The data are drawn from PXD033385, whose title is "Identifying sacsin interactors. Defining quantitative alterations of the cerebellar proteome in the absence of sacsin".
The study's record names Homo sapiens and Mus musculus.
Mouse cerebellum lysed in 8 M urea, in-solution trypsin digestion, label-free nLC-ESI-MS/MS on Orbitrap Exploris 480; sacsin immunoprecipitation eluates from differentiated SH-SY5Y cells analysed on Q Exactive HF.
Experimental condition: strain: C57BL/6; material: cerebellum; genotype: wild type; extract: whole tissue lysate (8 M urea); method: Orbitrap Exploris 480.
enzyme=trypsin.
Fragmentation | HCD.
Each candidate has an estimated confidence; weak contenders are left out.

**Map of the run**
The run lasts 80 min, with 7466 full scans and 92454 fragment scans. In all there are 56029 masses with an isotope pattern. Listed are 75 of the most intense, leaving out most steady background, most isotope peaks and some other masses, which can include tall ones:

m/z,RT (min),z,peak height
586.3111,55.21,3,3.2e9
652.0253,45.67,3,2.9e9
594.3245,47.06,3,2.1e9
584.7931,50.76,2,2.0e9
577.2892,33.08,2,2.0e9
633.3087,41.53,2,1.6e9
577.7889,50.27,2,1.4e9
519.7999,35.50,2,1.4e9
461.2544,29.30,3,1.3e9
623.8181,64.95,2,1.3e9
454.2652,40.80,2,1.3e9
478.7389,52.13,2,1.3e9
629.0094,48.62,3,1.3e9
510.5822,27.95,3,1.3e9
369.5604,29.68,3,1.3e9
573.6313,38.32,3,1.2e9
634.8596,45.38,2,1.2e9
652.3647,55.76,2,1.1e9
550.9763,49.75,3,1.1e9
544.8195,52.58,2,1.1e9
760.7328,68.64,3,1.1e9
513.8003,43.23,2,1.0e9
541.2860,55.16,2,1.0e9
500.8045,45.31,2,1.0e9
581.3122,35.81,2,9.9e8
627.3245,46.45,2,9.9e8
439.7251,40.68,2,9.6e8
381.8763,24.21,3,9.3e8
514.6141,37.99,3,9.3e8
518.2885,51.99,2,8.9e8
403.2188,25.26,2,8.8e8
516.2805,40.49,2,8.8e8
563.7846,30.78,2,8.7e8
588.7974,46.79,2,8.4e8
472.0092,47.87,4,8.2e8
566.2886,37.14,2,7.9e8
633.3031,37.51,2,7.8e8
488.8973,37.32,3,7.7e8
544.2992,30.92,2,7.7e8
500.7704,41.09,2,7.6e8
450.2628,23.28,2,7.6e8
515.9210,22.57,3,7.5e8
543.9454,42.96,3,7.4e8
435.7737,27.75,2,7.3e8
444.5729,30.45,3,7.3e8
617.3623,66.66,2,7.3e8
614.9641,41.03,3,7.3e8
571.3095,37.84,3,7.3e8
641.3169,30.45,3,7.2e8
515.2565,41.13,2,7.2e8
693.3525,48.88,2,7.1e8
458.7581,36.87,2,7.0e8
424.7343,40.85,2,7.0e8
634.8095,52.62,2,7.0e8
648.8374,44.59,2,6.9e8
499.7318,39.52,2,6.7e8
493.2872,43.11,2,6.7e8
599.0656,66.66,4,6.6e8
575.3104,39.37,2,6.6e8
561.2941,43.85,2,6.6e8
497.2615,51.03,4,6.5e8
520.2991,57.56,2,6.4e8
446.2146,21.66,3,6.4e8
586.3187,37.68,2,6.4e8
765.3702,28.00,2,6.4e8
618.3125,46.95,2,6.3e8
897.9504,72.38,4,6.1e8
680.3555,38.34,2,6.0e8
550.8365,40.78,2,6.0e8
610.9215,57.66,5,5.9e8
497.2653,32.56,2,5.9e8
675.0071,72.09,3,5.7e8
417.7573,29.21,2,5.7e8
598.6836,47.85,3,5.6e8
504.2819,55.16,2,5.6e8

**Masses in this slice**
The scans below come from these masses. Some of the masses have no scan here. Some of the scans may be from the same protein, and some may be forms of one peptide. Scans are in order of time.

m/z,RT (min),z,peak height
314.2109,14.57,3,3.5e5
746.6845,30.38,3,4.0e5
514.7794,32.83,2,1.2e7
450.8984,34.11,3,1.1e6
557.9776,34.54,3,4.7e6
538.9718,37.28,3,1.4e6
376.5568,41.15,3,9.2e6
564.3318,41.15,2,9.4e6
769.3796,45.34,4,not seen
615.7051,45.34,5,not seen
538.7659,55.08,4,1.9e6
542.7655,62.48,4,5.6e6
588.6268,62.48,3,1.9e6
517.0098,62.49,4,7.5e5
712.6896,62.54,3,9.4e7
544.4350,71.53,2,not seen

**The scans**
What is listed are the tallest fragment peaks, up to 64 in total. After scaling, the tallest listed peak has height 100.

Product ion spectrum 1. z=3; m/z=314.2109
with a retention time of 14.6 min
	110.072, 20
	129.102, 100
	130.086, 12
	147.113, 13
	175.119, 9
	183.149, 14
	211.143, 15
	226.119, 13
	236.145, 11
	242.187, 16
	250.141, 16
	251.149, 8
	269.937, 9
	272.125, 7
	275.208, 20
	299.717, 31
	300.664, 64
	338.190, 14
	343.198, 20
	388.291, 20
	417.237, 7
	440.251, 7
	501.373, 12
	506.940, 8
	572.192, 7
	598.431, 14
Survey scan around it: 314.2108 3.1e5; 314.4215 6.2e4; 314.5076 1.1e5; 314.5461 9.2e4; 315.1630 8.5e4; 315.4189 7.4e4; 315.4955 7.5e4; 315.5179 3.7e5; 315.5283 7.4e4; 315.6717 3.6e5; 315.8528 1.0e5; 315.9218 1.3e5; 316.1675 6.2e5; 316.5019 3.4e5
Fragment assignments: 147.11 [y1]; 275.21 [y2]; 388.29 [y3]; 501.37 [y4]; 598.43 [y5]; 299.72 [y5++]; 343.20 [b3]; 440.25 [b4]; 129.10 [y1-H2O]; 130.09 [y1-NH3]; 211.14 [b2-NH3]
Best candidate: VKDPLIKK (confidence 0.99)

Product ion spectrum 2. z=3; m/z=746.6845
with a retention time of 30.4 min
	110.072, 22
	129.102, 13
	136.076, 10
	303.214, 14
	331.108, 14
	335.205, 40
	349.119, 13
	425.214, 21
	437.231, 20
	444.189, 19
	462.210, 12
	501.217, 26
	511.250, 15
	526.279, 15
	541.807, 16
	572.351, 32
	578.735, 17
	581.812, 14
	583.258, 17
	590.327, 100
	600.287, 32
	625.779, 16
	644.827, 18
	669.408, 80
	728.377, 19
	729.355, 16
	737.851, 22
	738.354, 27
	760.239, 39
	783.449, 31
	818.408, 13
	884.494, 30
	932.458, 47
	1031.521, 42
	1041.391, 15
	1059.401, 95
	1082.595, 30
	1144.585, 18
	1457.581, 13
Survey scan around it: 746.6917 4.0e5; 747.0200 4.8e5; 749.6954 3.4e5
Fragment assignments: 303.21 [y2]; 572.35 [y5]; 669.41 [y6]; 335.21 [y6++]; 783.45 [y7]; 884.49 [y8]; 1082.60 [y10]; 541.81 [y10++]; 590.33 [y11++]; 437.23 [b3]; 1059.40 [b8]; 578.74 [b9++]; 129.10 [y1-H2O]; 581.81 [y11-NH3++]; 1041.39 [b8-H2O]; 511.25 [int(PPTTN)]; 110.07 [immonium H]
Best candidate: WLHC[+57.0215]MTDDPPTTNPPTARK (confidence 0.90)

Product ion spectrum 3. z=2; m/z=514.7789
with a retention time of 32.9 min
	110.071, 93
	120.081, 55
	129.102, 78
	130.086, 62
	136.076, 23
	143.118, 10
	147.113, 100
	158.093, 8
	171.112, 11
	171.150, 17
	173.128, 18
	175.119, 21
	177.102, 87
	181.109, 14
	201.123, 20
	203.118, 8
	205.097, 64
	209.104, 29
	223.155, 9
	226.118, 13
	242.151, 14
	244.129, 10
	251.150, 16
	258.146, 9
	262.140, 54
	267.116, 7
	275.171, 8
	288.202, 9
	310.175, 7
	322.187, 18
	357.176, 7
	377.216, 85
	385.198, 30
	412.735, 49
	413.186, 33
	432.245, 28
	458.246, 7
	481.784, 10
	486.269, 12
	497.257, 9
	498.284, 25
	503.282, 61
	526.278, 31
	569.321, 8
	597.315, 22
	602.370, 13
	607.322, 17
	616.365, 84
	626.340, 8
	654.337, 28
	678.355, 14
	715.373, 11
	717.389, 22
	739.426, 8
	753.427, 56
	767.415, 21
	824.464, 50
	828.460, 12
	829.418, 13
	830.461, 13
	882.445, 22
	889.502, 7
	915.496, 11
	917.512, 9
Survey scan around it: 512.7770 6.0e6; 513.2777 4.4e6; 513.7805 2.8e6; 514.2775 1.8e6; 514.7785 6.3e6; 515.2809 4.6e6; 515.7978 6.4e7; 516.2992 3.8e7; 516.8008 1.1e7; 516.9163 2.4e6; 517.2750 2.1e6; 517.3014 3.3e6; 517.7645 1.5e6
Fragment assignments: 147.11 [y1]; 262.14 [y2]; 432.25 [y4]; 503.28 [y5]; 616.37 [y6]; 753.43 [y7]; 377.22 [y7++]; 824.46 [y8]; 412.74 [y8++]; 486.27 [y9++]; 205.10 [b2]; 526.28 [b5]; 597.32 [b6]; 654.34 [b7]; 767.42 [b8]; 882.45 [b9]; 129.10 [y1-H2O]; 130.09 [y1-NH3]; 244.13 [y2-H2O]; 177.10 [a2]; 498.28 [a5]; 569.32 [a6]; 626.34 [a7]; 739.43 [a8]; 143.12 [int(GL-CO)]; 171.11 [int(GL)]; 181.11 [int(AH-CO)]; 209.10 [int(AH)]; 223.16 [int(HL-CO)]; 242.15 [int(LAG)]; 251.15 [int(HL)]; 322.19 [int(AHL)]; 357.18 [int(AGLD)]; 110.07 [immonium H]; 120.08 [immonium F]
Best candidate: GFAHLAGLDK (confidence 0.99)

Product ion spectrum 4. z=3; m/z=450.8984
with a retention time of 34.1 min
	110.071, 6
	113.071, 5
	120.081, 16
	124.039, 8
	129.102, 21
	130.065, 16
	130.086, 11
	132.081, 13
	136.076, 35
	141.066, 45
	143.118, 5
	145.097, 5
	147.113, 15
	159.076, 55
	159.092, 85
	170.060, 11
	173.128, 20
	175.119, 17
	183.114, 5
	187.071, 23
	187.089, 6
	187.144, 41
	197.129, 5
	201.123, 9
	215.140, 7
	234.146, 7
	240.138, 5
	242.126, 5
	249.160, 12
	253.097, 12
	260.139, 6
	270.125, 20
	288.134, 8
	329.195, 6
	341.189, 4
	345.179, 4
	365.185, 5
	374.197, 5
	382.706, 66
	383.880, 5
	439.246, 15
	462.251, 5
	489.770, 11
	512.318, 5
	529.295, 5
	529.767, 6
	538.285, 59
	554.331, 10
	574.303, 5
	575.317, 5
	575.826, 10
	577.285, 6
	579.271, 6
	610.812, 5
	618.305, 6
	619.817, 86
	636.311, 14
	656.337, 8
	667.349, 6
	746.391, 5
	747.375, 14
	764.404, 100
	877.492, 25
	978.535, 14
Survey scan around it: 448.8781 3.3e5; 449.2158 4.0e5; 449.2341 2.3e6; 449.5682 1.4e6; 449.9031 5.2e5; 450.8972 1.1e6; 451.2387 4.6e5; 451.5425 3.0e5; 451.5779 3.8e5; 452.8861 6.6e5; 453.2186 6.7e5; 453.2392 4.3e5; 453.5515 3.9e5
Fragment assignments: 147.11 [y1]; 667.35 [y5]; 764.40 [y6]; 382.71 [y6++]; 877.49 [y7]; 439.25 [y7++]; 978.54 [y8]; 489.77 [y8++]; 187.07 [b2]; 129.10 [y1-H2O]; 130.09 [y1-NH3]; 746.39 [y6-H2O]; 747.38 [y6-NH3]; 374.20 [y6-NH3++]; 574.30 [y9-NH3++]; 159.08 [a2]; 187.14 [int(TL-CO)]; 197.13 [int(TL-H2O)]; 215.14 [int(TL)]; 260.14 [int(WT-CO)]; 270.13 [int(WT-H2O)]; 288.13 [int(WT)]; 136.08 [immonium Y]; 159.09 [immonium W]
Best candidate: GEWTLPSRYNK (confidence 0.99)

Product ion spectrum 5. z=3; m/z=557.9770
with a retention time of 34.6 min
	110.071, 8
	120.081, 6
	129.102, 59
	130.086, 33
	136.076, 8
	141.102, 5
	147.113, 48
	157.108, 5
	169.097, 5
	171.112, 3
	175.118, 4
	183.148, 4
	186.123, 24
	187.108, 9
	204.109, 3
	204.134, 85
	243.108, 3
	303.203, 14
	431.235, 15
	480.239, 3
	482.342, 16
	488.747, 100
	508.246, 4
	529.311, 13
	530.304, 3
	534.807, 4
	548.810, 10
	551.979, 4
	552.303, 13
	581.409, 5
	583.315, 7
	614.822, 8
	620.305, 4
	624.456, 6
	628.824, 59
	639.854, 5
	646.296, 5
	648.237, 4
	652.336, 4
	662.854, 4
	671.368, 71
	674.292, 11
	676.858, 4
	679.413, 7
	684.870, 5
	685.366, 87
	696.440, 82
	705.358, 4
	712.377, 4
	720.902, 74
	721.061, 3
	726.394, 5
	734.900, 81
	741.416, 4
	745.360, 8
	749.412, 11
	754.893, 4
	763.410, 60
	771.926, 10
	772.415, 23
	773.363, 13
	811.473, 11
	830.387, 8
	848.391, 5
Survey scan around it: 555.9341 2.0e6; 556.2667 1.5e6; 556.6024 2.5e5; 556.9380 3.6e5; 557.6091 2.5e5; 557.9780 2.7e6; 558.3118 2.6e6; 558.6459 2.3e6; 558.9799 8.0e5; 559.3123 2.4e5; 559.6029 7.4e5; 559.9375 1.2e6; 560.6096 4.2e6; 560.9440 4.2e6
Fragment assignments: 147.11 [y1]; 204.13 [y2]; 303.20 [y3]; 705.36 [y6]; 431.24 [y7++]; 488.75 [y8++]; 652.34 [y11++]; 482.34 [b4]; 581.41 [b5]; 696.44 [b6]; 811.47 [b7]; 548.81 [b9++]; 628.82 [b10++]; 685.37 [b11++]; 734.90 [b12++]; 763.41 [b13++]; 129.10 [y1-H2O]; 130.09 [y1-NH3]; 186.12 [y2-H2O]; 187.11 [y2-NH3]; 480.24 [y8-NH3++]; 749.41 [y13-H2O++]; 679.41 [b6-NH3]; 620.31 [b10-NH3++]; 676.86 [b11-NH3++]; 726.39 [b12-NH3++]; 754.89 [b13-NH3++]; 551.98 [parent-H2O+++]; 552.30 [parent-NH3+++]
Best candidate: RIVLVDDREC[+57.0215]LVGK (confidence 0.99)

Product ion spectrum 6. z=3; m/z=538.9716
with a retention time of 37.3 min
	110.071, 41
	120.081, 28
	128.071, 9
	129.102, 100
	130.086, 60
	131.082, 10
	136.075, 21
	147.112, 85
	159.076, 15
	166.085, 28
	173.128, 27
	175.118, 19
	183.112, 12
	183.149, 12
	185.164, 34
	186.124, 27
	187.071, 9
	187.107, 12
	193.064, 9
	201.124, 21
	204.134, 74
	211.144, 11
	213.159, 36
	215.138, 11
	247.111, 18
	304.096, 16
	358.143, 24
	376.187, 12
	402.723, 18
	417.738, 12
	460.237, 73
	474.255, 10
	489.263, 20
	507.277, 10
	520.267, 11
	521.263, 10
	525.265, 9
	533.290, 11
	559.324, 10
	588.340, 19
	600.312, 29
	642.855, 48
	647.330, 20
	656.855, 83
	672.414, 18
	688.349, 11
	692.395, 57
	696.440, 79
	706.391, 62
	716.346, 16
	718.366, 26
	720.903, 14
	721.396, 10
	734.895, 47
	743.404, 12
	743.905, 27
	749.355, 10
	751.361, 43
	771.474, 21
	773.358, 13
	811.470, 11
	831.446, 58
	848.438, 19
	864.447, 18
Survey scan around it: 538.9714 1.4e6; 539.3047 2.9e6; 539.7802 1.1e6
Against scan 5, the neutral mass is about 57.02 Da lighter. The peaks in common include scan 5's b6, b7, y1 and y2. Shifted by that mass, divided by the ion's charge: scan 5's b10++ to 600.31, b11++ to 656.86, b12++ to 706.39, b13++ to 734.90, y7++ to 402.72.
Fragment assignments: 147.11 [y1]; 204.13 [y2]; 402.72 [y7++]; 460.24 [y8++]; 696.44 [b6]; 811.47 [b7]; 600.31 [b10++]; 656.86 [b11++]; 706.39 [b12++]; 734.90 [b13++]; 129.10 [y1-H2O]; 130.09 [y1-NH3]; 186.12 [y2-H2O]; 187.11 [y2-NH3]; 720.90 [y13-H2O++]; 721.40 [y13-NH3++]
Best candidate: RIVLVDDRECLVGK (confidence 0.85)

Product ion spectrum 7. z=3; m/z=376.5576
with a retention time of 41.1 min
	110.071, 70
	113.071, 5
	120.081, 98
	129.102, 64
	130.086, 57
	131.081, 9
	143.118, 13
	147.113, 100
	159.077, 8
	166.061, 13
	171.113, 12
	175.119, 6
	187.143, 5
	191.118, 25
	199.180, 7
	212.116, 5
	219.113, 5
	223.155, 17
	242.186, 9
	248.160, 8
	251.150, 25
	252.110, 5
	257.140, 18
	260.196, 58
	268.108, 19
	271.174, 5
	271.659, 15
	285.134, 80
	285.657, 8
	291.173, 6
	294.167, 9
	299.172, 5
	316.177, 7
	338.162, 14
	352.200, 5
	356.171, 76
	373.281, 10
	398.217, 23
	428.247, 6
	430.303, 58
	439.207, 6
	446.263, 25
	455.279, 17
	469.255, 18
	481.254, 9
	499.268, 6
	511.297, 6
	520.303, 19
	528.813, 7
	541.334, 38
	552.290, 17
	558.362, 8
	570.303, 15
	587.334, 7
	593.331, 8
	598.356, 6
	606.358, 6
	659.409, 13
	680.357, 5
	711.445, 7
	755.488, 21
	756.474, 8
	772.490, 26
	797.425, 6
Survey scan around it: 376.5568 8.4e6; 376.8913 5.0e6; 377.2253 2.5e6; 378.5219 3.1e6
Fragment assignments: 147.11 [y1]; 260.20 [y2]; 373.28 [y3]; 187.14 [y3++]; 430.30 [y4]; 558.36 [y5]; 659.41 [y6]; 772.49 [y7]; 455.28 [y8++]; 528.81 [y9++]; 219.11 [b2]; 356.17 [b3]; 469.26 [b4]; 570.30 [b5]; 285.66 [b5++]; 129.10 [y1-H2O]; 130.09 [y1-NH3]; 242.19 [y2-H2O]; 541.33 [y5-NH3]; 271.17 [y5-NH3++]; 520.30 [y9-NH3++]; 338.16 [b3-H2O]; 552.29 [b5-H2O]; 680.36 [b6-H2O]; 191.12 [a2]; 143.12 [int(GL-CO)]; 171.11 [int(GL)]; 223.16 [int(HI-CO)]; 251.15 [int(HI)]; 257.14 [int(FH-CO)]; 285.13 [int(FH)]; 299.17 [int(QGL)]; 352.20 [int(HIT)]; 398.22 [int(FHI)]; 499.27 [int(FHIT)]; 110.07 [immonium H]; 120.08 [immonium F]
Best candidate: AFHITQGLLK (confidence 0.99)

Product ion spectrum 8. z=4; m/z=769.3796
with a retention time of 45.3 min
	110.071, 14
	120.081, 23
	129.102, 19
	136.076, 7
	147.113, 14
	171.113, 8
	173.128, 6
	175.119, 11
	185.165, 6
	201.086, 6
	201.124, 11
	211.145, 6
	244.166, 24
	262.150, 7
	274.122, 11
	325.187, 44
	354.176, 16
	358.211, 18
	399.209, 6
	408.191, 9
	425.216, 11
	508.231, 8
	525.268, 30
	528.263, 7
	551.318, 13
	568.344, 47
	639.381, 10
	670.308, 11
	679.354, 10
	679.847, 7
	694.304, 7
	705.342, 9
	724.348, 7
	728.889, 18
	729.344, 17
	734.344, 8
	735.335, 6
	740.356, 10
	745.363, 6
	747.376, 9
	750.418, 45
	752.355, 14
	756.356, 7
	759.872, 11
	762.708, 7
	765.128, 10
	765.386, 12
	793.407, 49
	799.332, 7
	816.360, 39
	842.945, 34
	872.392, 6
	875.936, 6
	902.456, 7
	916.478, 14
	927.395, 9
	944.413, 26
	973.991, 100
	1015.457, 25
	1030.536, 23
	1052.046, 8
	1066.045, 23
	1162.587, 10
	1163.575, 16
Fragment assignments: 175.12 [y1]; 262.15 [y2]; 399.21 [y3]; 816.36 [y7]; 944.41 [y8]; 1015.46 [y9]; 508.23 [y9++]; 745.36 [y13++]; 679.35 [b11++]; 728.89 [b12++]; 793.41 [b13++]; 842.95 [b14++]; 916.48 [b15++]; 973.99 [b16++]; 1030.54 [b17++]; 1066.05 [b18++]; 799.33 [y7-NH3]; 927.40 [y8-NH3]; 765.13 [parent-NH3++++]; 173.13 [int(TV-CO)]; 201.12 [int(TV)]; 110.07 [immonium H]; 120.08 [immonium F]; 765.39 [parent-NH3++++ isotope]
Best candidate: RFQELQRNPSTVEVFDLAQSNSEHSR (confidence 0.99)

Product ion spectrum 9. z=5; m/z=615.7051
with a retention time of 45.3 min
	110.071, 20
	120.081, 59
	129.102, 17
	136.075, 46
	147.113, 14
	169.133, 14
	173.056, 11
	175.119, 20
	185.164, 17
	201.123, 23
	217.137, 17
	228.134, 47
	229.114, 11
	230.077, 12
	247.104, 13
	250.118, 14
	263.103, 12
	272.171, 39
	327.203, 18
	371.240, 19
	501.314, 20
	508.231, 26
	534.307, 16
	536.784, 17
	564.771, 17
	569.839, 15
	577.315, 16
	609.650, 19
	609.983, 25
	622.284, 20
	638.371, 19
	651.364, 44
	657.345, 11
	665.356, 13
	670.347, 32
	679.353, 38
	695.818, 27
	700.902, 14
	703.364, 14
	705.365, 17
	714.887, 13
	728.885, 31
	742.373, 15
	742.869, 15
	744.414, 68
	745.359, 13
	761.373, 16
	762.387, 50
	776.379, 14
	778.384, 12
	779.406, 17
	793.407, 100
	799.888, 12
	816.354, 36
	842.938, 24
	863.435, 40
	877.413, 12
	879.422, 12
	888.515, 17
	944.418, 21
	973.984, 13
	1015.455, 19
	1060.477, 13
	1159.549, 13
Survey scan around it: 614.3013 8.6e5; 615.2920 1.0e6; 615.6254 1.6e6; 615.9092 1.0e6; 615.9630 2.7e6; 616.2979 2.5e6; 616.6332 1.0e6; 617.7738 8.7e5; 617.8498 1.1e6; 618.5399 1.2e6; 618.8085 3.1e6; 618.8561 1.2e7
Same neutral mass as scan 8, at another charge and at about the same time. Recurring here: scan 8's b14++, b16++, y1, y7, y8, y9, y9++ and y13++.
Fragment assignments: 175.12 [y1]; 816.35 [y7]; 944.42 [y8]; 1015.46 [y9]; 508.23 [y9++]; 564.77 [y10++]; 622.28 [y11++]; 695.82 [y12++]; 745.36 [y13++]; 536.78 [b8++]; 679.35 [b11++]; 728.89 [b12++]; 793.41 [b13++]; 842.94 [b14++]; 973.98 [b16++]; 670.35 [b11-H2O++]; 110.07 [immonium H]; 120.08 [immonium F]
Best candidate: RFQELQRNPSTVEVFDLAQSNSEHSR (confidence 0.90)

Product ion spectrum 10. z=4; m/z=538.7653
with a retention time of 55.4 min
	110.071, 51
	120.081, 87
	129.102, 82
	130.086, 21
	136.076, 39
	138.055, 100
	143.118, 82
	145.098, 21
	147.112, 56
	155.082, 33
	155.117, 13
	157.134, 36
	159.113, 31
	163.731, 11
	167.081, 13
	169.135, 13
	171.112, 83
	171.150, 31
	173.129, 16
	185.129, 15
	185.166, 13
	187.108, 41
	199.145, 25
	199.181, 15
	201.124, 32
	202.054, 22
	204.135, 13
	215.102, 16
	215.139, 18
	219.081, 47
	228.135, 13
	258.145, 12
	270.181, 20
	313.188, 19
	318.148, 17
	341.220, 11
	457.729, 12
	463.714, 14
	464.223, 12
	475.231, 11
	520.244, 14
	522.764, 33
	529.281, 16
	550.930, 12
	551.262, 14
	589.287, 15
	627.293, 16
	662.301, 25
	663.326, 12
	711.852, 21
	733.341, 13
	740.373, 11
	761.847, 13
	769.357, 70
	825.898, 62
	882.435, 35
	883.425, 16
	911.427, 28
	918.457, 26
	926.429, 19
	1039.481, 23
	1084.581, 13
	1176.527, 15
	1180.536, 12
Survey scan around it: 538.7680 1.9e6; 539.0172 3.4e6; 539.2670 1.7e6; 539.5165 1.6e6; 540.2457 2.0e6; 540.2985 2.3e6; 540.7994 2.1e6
Fragment assignments: 147.11 [y1]; 911.43 [y8]; 1039.48 [y9]; 520.24 [y9++]; 1176.53 [y10]; 662.30 [y11++]; 711.85 [y12++]; 769.36 [y13++]; 825.90 [y14++]; 550.93 [y14+++]; 882.44 [y15++]; 219.08 [b2]; 318.15 [b3]; 129.10 [y1-H2O]; 130.09 [y1-NH3]; 155.08 [b2-CH4SO]; 464.22 [int(YSGR)]; 110.07 [immonium H]; 120.08 [immonium F]; 136.08 [immonium Y]; 551.26 [y14+++ isotope]
Best candidate: AM[+15.9949]VALIDVFHQYSGREGDK (confidence 0.99)

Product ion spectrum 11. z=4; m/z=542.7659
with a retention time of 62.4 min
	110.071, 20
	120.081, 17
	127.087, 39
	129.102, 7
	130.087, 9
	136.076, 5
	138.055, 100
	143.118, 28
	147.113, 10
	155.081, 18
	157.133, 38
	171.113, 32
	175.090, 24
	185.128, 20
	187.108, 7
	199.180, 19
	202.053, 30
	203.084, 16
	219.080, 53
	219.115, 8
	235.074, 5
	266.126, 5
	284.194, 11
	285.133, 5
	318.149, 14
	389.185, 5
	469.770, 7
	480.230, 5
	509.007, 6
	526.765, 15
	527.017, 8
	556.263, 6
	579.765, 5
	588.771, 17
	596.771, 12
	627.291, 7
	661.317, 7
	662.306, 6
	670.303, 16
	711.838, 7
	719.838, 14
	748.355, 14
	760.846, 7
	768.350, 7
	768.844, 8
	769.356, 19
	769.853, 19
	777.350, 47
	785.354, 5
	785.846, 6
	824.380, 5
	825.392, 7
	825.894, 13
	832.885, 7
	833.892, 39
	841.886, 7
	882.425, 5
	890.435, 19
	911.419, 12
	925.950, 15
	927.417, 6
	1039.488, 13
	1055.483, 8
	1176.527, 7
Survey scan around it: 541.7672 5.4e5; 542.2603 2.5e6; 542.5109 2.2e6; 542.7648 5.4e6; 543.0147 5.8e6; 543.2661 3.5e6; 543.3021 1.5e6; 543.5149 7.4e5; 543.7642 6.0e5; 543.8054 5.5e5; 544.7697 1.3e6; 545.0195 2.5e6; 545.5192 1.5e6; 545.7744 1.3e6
Against scan 10, the neutral mass is about 16.00 Da heavier. The peaks in common include scan 10's b2, b3, y1, y8 and y9. Shifted by that mass, divided by the ion's charge: scan 10's y11++ to 670.30, y12++ to 719.84, y13++ to 777.35, y14++ to 833.89, y14+++ to 556.26.
Fragment assignments: 147.11 [y1]; 661.32 [y6]; 748.36 [y7]; 911.42 [y8]; 1039.49 [y9]; 596.77 [y10++]; 670.30 [y11++]; 719.84 [y12++]; 480.23 [y12+++]; 777.35 [y13++]; 833.89 [y14++]; 556.26 [y14+++]; 890.44 [y15++]; 925.95 [y16++]; 219.08 [b2]; 318.15 [b3]; 389.19 [b4]; 129.10 [y1-H2O]; 130.09 [y1-NH3]; 768.35 [y13-H2O++]; 768.84 [y13-NH3++]; 825.39 [y14-NH3++]; 155.08 [b2-CH4SO]; 526.77 [parent-CH4SO++++]; 284.19 [int(VAL)]; 110.07 [immonium H]; 120.08 [immonium F]; 136.08 [immonium Y]; 527.02 [parent-CH4SO++++ isotope]; 825.89 [y14-NH3++ isotope]
Best candidate: AM[+15.9949]VALIDVFH[+15.9949]QYSGREGDK (confidence 0.60)

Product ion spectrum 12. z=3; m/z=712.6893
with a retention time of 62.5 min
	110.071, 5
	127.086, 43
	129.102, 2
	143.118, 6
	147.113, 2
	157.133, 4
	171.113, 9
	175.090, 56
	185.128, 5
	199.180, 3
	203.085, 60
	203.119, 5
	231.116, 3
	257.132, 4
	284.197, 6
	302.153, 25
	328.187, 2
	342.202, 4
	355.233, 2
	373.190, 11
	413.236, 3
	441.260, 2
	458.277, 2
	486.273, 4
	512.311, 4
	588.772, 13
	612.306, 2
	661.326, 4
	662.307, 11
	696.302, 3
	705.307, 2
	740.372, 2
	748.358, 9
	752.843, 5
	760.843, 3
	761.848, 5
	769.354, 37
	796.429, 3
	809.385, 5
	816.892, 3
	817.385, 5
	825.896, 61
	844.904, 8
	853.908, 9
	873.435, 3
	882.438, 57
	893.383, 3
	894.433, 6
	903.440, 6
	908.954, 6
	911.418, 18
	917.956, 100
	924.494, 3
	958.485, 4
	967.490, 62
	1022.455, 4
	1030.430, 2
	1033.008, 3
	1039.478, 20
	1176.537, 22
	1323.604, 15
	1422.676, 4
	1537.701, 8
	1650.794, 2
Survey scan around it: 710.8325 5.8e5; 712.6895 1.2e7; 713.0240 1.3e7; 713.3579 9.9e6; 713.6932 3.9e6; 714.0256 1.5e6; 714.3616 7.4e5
Relative to scan 10, this peptide measures about 15.99 Da lighter. Recurring here: that scan's y1, y8, y9, y10, y11++, y13++, y14++ and y15++.
Fragment assignments: 147.11 [y1]; 661.33 [y6]; 748.36 [y7]; 911.42 [y8]; 1039.48 [y9]; 1176.54 [y10]; 588.77 [y10++]; 1323.60 [y11]; 662.31 [y11++]; 1422.68 [y12]; 1537.70 [y13]; 769.35 [y13++]; 1650.79 [y14]; 825.90 [y14++]; 882.44 [y15++]; 917.96 [y16++]; 612.31 [y16+++]; 967.49 [y17++]; 1033.01 [y18++]; 203.09 [b2]; 302.15 [b3]; 373.19 [b4]; 486.27 [b5]; 129.10 [y1-H2O]; 1022.46 [y9-NH3]; 760.84 [y13-NH3++]; 816.89 [y14-H2O++]; 817.39 [y14-NH3++]; 873.44 [y15-H2O++]; 908.95 [y16-H2O++]; 958.49 [y17-H2O++]; 175.09 [a2]; 458.28 [a5]; 143.12 [int(VA-CO)]; 157.13 [int(AL-CO)]; 171.11 [int(VA)]; 185.13 [int(AL)]; 203.12 [int(MV-CO)]; 231.12 [int(MV)]; 284.20 [int(VAL)]; 328.19 [int(IDV)]; 342.20 [int(LID)]; 413.24 [int(ALID)]; 110.07 [immonium H]
Best candidate: AMVALIDVFHQYSGREGDK (confidence 0.99)

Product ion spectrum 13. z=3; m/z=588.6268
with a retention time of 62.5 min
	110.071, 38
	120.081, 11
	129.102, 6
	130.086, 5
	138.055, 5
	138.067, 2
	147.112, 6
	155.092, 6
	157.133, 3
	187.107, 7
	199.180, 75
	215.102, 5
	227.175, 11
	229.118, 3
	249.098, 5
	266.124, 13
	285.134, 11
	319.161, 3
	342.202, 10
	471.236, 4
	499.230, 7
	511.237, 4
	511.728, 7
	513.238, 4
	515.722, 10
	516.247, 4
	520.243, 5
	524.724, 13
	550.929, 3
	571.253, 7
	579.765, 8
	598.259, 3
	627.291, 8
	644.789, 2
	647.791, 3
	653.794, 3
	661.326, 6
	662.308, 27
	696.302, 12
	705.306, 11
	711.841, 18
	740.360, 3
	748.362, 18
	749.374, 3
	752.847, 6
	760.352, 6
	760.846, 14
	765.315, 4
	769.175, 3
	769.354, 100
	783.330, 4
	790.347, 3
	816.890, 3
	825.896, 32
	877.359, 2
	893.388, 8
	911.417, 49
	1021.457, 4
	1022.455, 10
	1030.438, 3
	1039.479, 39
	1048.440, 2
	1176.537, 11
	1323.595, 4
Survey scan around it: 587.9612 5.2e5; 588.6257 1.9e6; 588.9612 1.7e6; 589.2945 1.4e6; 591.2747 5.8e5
Compared with scan 12, this peptide measures about 372.19 Da lighter. Shared peaks include scan 12's y7, y8, y9, y10, y11, y11++, y13++ and y14++.
Fragment assignments: 147.11 [y1]; 319.16 [y3]; 661.33 [y6]; 748.36 [y7]; 911.42 [y8]; 1039.48 [y9]; 520.24 [y9++]; 1176.54 [y10]; 1323.60 [y11]; 662.31 [y11++]; 711.84 [y12++]; 769.35 [y13++]; 513.24 [y13+++]; 825.90 [y14++]; 550.93 [y14+++]; 227.18 [b2]; 342.20 [b3]; 129.10 [y1-H2O]; 130.09 [y1-NH3]; 1022.46 [y9-NH3]; 511.24 [y9-H2O++]; 511.73 [y9-NH3++]; 579.77 [y10-H2O++]; 653.79 [y11-NH3++]; 760.35 [y13-H2O++]; 760.85 [y13-NH3++]; 816.89 [y14-H2O++]; 199.18 [a2]; 187.11 [int(DV-CO)]; 215.10 [int(DV)]; 229.12 [int(ID)]; 266.12 [int(HQ)]; 285.13 [int(FH)]; 499.23 [int(DVFH)]; 110.07 [immonium H]; 120.08 [immonium F]
Best candidate: LIDVFHQYSGREGDK (confidence 0.99)

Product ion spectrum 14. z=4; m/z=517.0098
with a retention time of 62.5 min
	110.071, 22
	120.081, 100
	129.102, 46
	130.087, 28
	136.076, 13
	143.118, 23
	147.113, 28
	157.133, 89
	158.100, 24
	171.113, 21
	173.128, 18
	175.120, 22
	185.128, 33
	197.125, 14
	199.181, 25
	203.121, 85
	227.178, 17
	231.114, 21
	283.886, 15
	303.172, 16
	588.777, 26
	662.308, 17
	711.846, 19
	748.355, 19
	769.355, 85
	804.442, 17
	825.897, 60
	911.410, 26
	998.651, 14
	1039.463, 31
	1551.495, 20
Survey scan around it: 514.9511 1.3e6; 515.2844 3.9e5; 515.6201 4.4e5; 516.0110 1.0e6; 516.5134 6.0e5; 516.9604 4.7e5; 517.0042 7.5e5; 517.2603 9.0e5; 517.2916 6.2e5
Against scan 12, this peptide measures about 71.04 Da lighter. Shared peaks include that scan's y1, y7, y8, y9, y10++, y11++, y13++ and y14++. Shifted by that mass: that scan's b3 to 231.11 (b2 here).
Fragment assignments: 147.11 [y1]; 748.36 [y7]; 911.41 [y8]; 1039.46 [y9]; 588.78 [y10++]; 662.31 [y11++]; 711.85 [y12++]; 769.36 [y13++]; 825.90 [y14++]; 231.11 [b2]; 129.10 [y1-H2O]; 130.09 [y1-NH3]; 203.12 [a2]; 143.12 [int(VA-CO)]; 157.13 [int(AL-CO)]; 171.11 [int(VA)]; 185.13 [int(AL)]; 110.07 [immonium H]; 120.08 [immonium F]; 136.08 [immonium Y]
Best candidate: MVALIDVFHQYSGREGDK (confidence 0.99)

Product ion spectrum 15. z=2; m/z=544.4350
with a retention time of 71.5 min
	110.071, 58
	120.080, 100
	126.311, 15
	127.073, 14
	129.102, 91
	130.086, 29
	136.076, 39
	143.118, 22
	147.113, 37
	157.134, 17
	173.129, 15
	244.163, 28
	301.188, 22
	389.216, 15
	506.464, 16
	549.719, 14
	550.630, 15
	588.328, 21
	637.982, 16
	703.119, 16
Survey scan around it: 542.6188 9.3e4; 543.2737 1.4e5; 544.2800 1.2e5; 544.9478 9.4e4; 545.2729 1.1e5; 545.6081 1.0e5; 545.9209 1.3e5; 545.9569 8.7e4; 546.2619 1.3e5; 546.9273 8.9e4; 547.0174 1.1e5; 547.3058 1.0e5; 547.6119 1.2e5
Fragment assignments: none
Best candidate: unassigned

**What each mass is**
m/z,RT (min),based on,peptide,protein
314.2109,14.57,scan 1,VKDPLIKK,Gabra1
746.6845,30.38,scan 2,WLHC[+57.0215]MTDDPPTTNPPTARK,Ndufa12
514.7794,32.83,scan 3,GFAHLAGLDK,Ndufs2
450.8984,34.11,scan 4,GEWTLPSRYNK,Abhd10
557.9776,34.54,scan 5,RIVLVDDREC[+57.0215]LVGK,Pfas
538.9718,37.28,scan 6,RIVLVDDRECLVGK,Pfas
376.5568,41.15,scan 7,AFHITQGLLK,Pfas
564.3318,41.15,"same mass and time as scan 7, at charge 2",AFHITQGLLK,Pfas
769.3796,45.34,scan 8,RFQELQRNPSTVEVFDLAQSNSEHSR,Pfas
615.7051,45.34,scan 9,RFQELQRNPSTVEVFDLAQSNSEHSR,Pfas
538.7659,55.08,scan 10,AM[+15.9949]VALIDVFHQYSGREGDK,S100b
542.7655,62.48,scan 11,AM[+15.9949]VALIDVFH[+15.9949]QYSGREGDK (uncertain),"S100b, if the peptide is right"
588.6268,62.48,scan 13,LIDVFHQYSGREGDK,S100b
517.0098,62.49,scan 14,MVALIDVFHQYSGREGDK,S100b
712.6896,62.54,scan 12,AMVALIDVFHQYSGREGDK,S100b
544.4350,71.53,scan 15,unknown,-

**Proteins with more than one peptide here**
- Scans 5, 6, 7, 8 and 9: 3 peptides of Phosphoribosylformylglycinamidine synthase (Pfas, Q5SUR0). These scans cover residues 206-231, 597-610 and 890-899 of its 1337 residues.
- Scans 10, 12, 13 and 14: 3 peptides of Protein S100-B (S100b, P50114). These scans cover residues 7-25 of its 92 residues. Scan 11 may belong here too.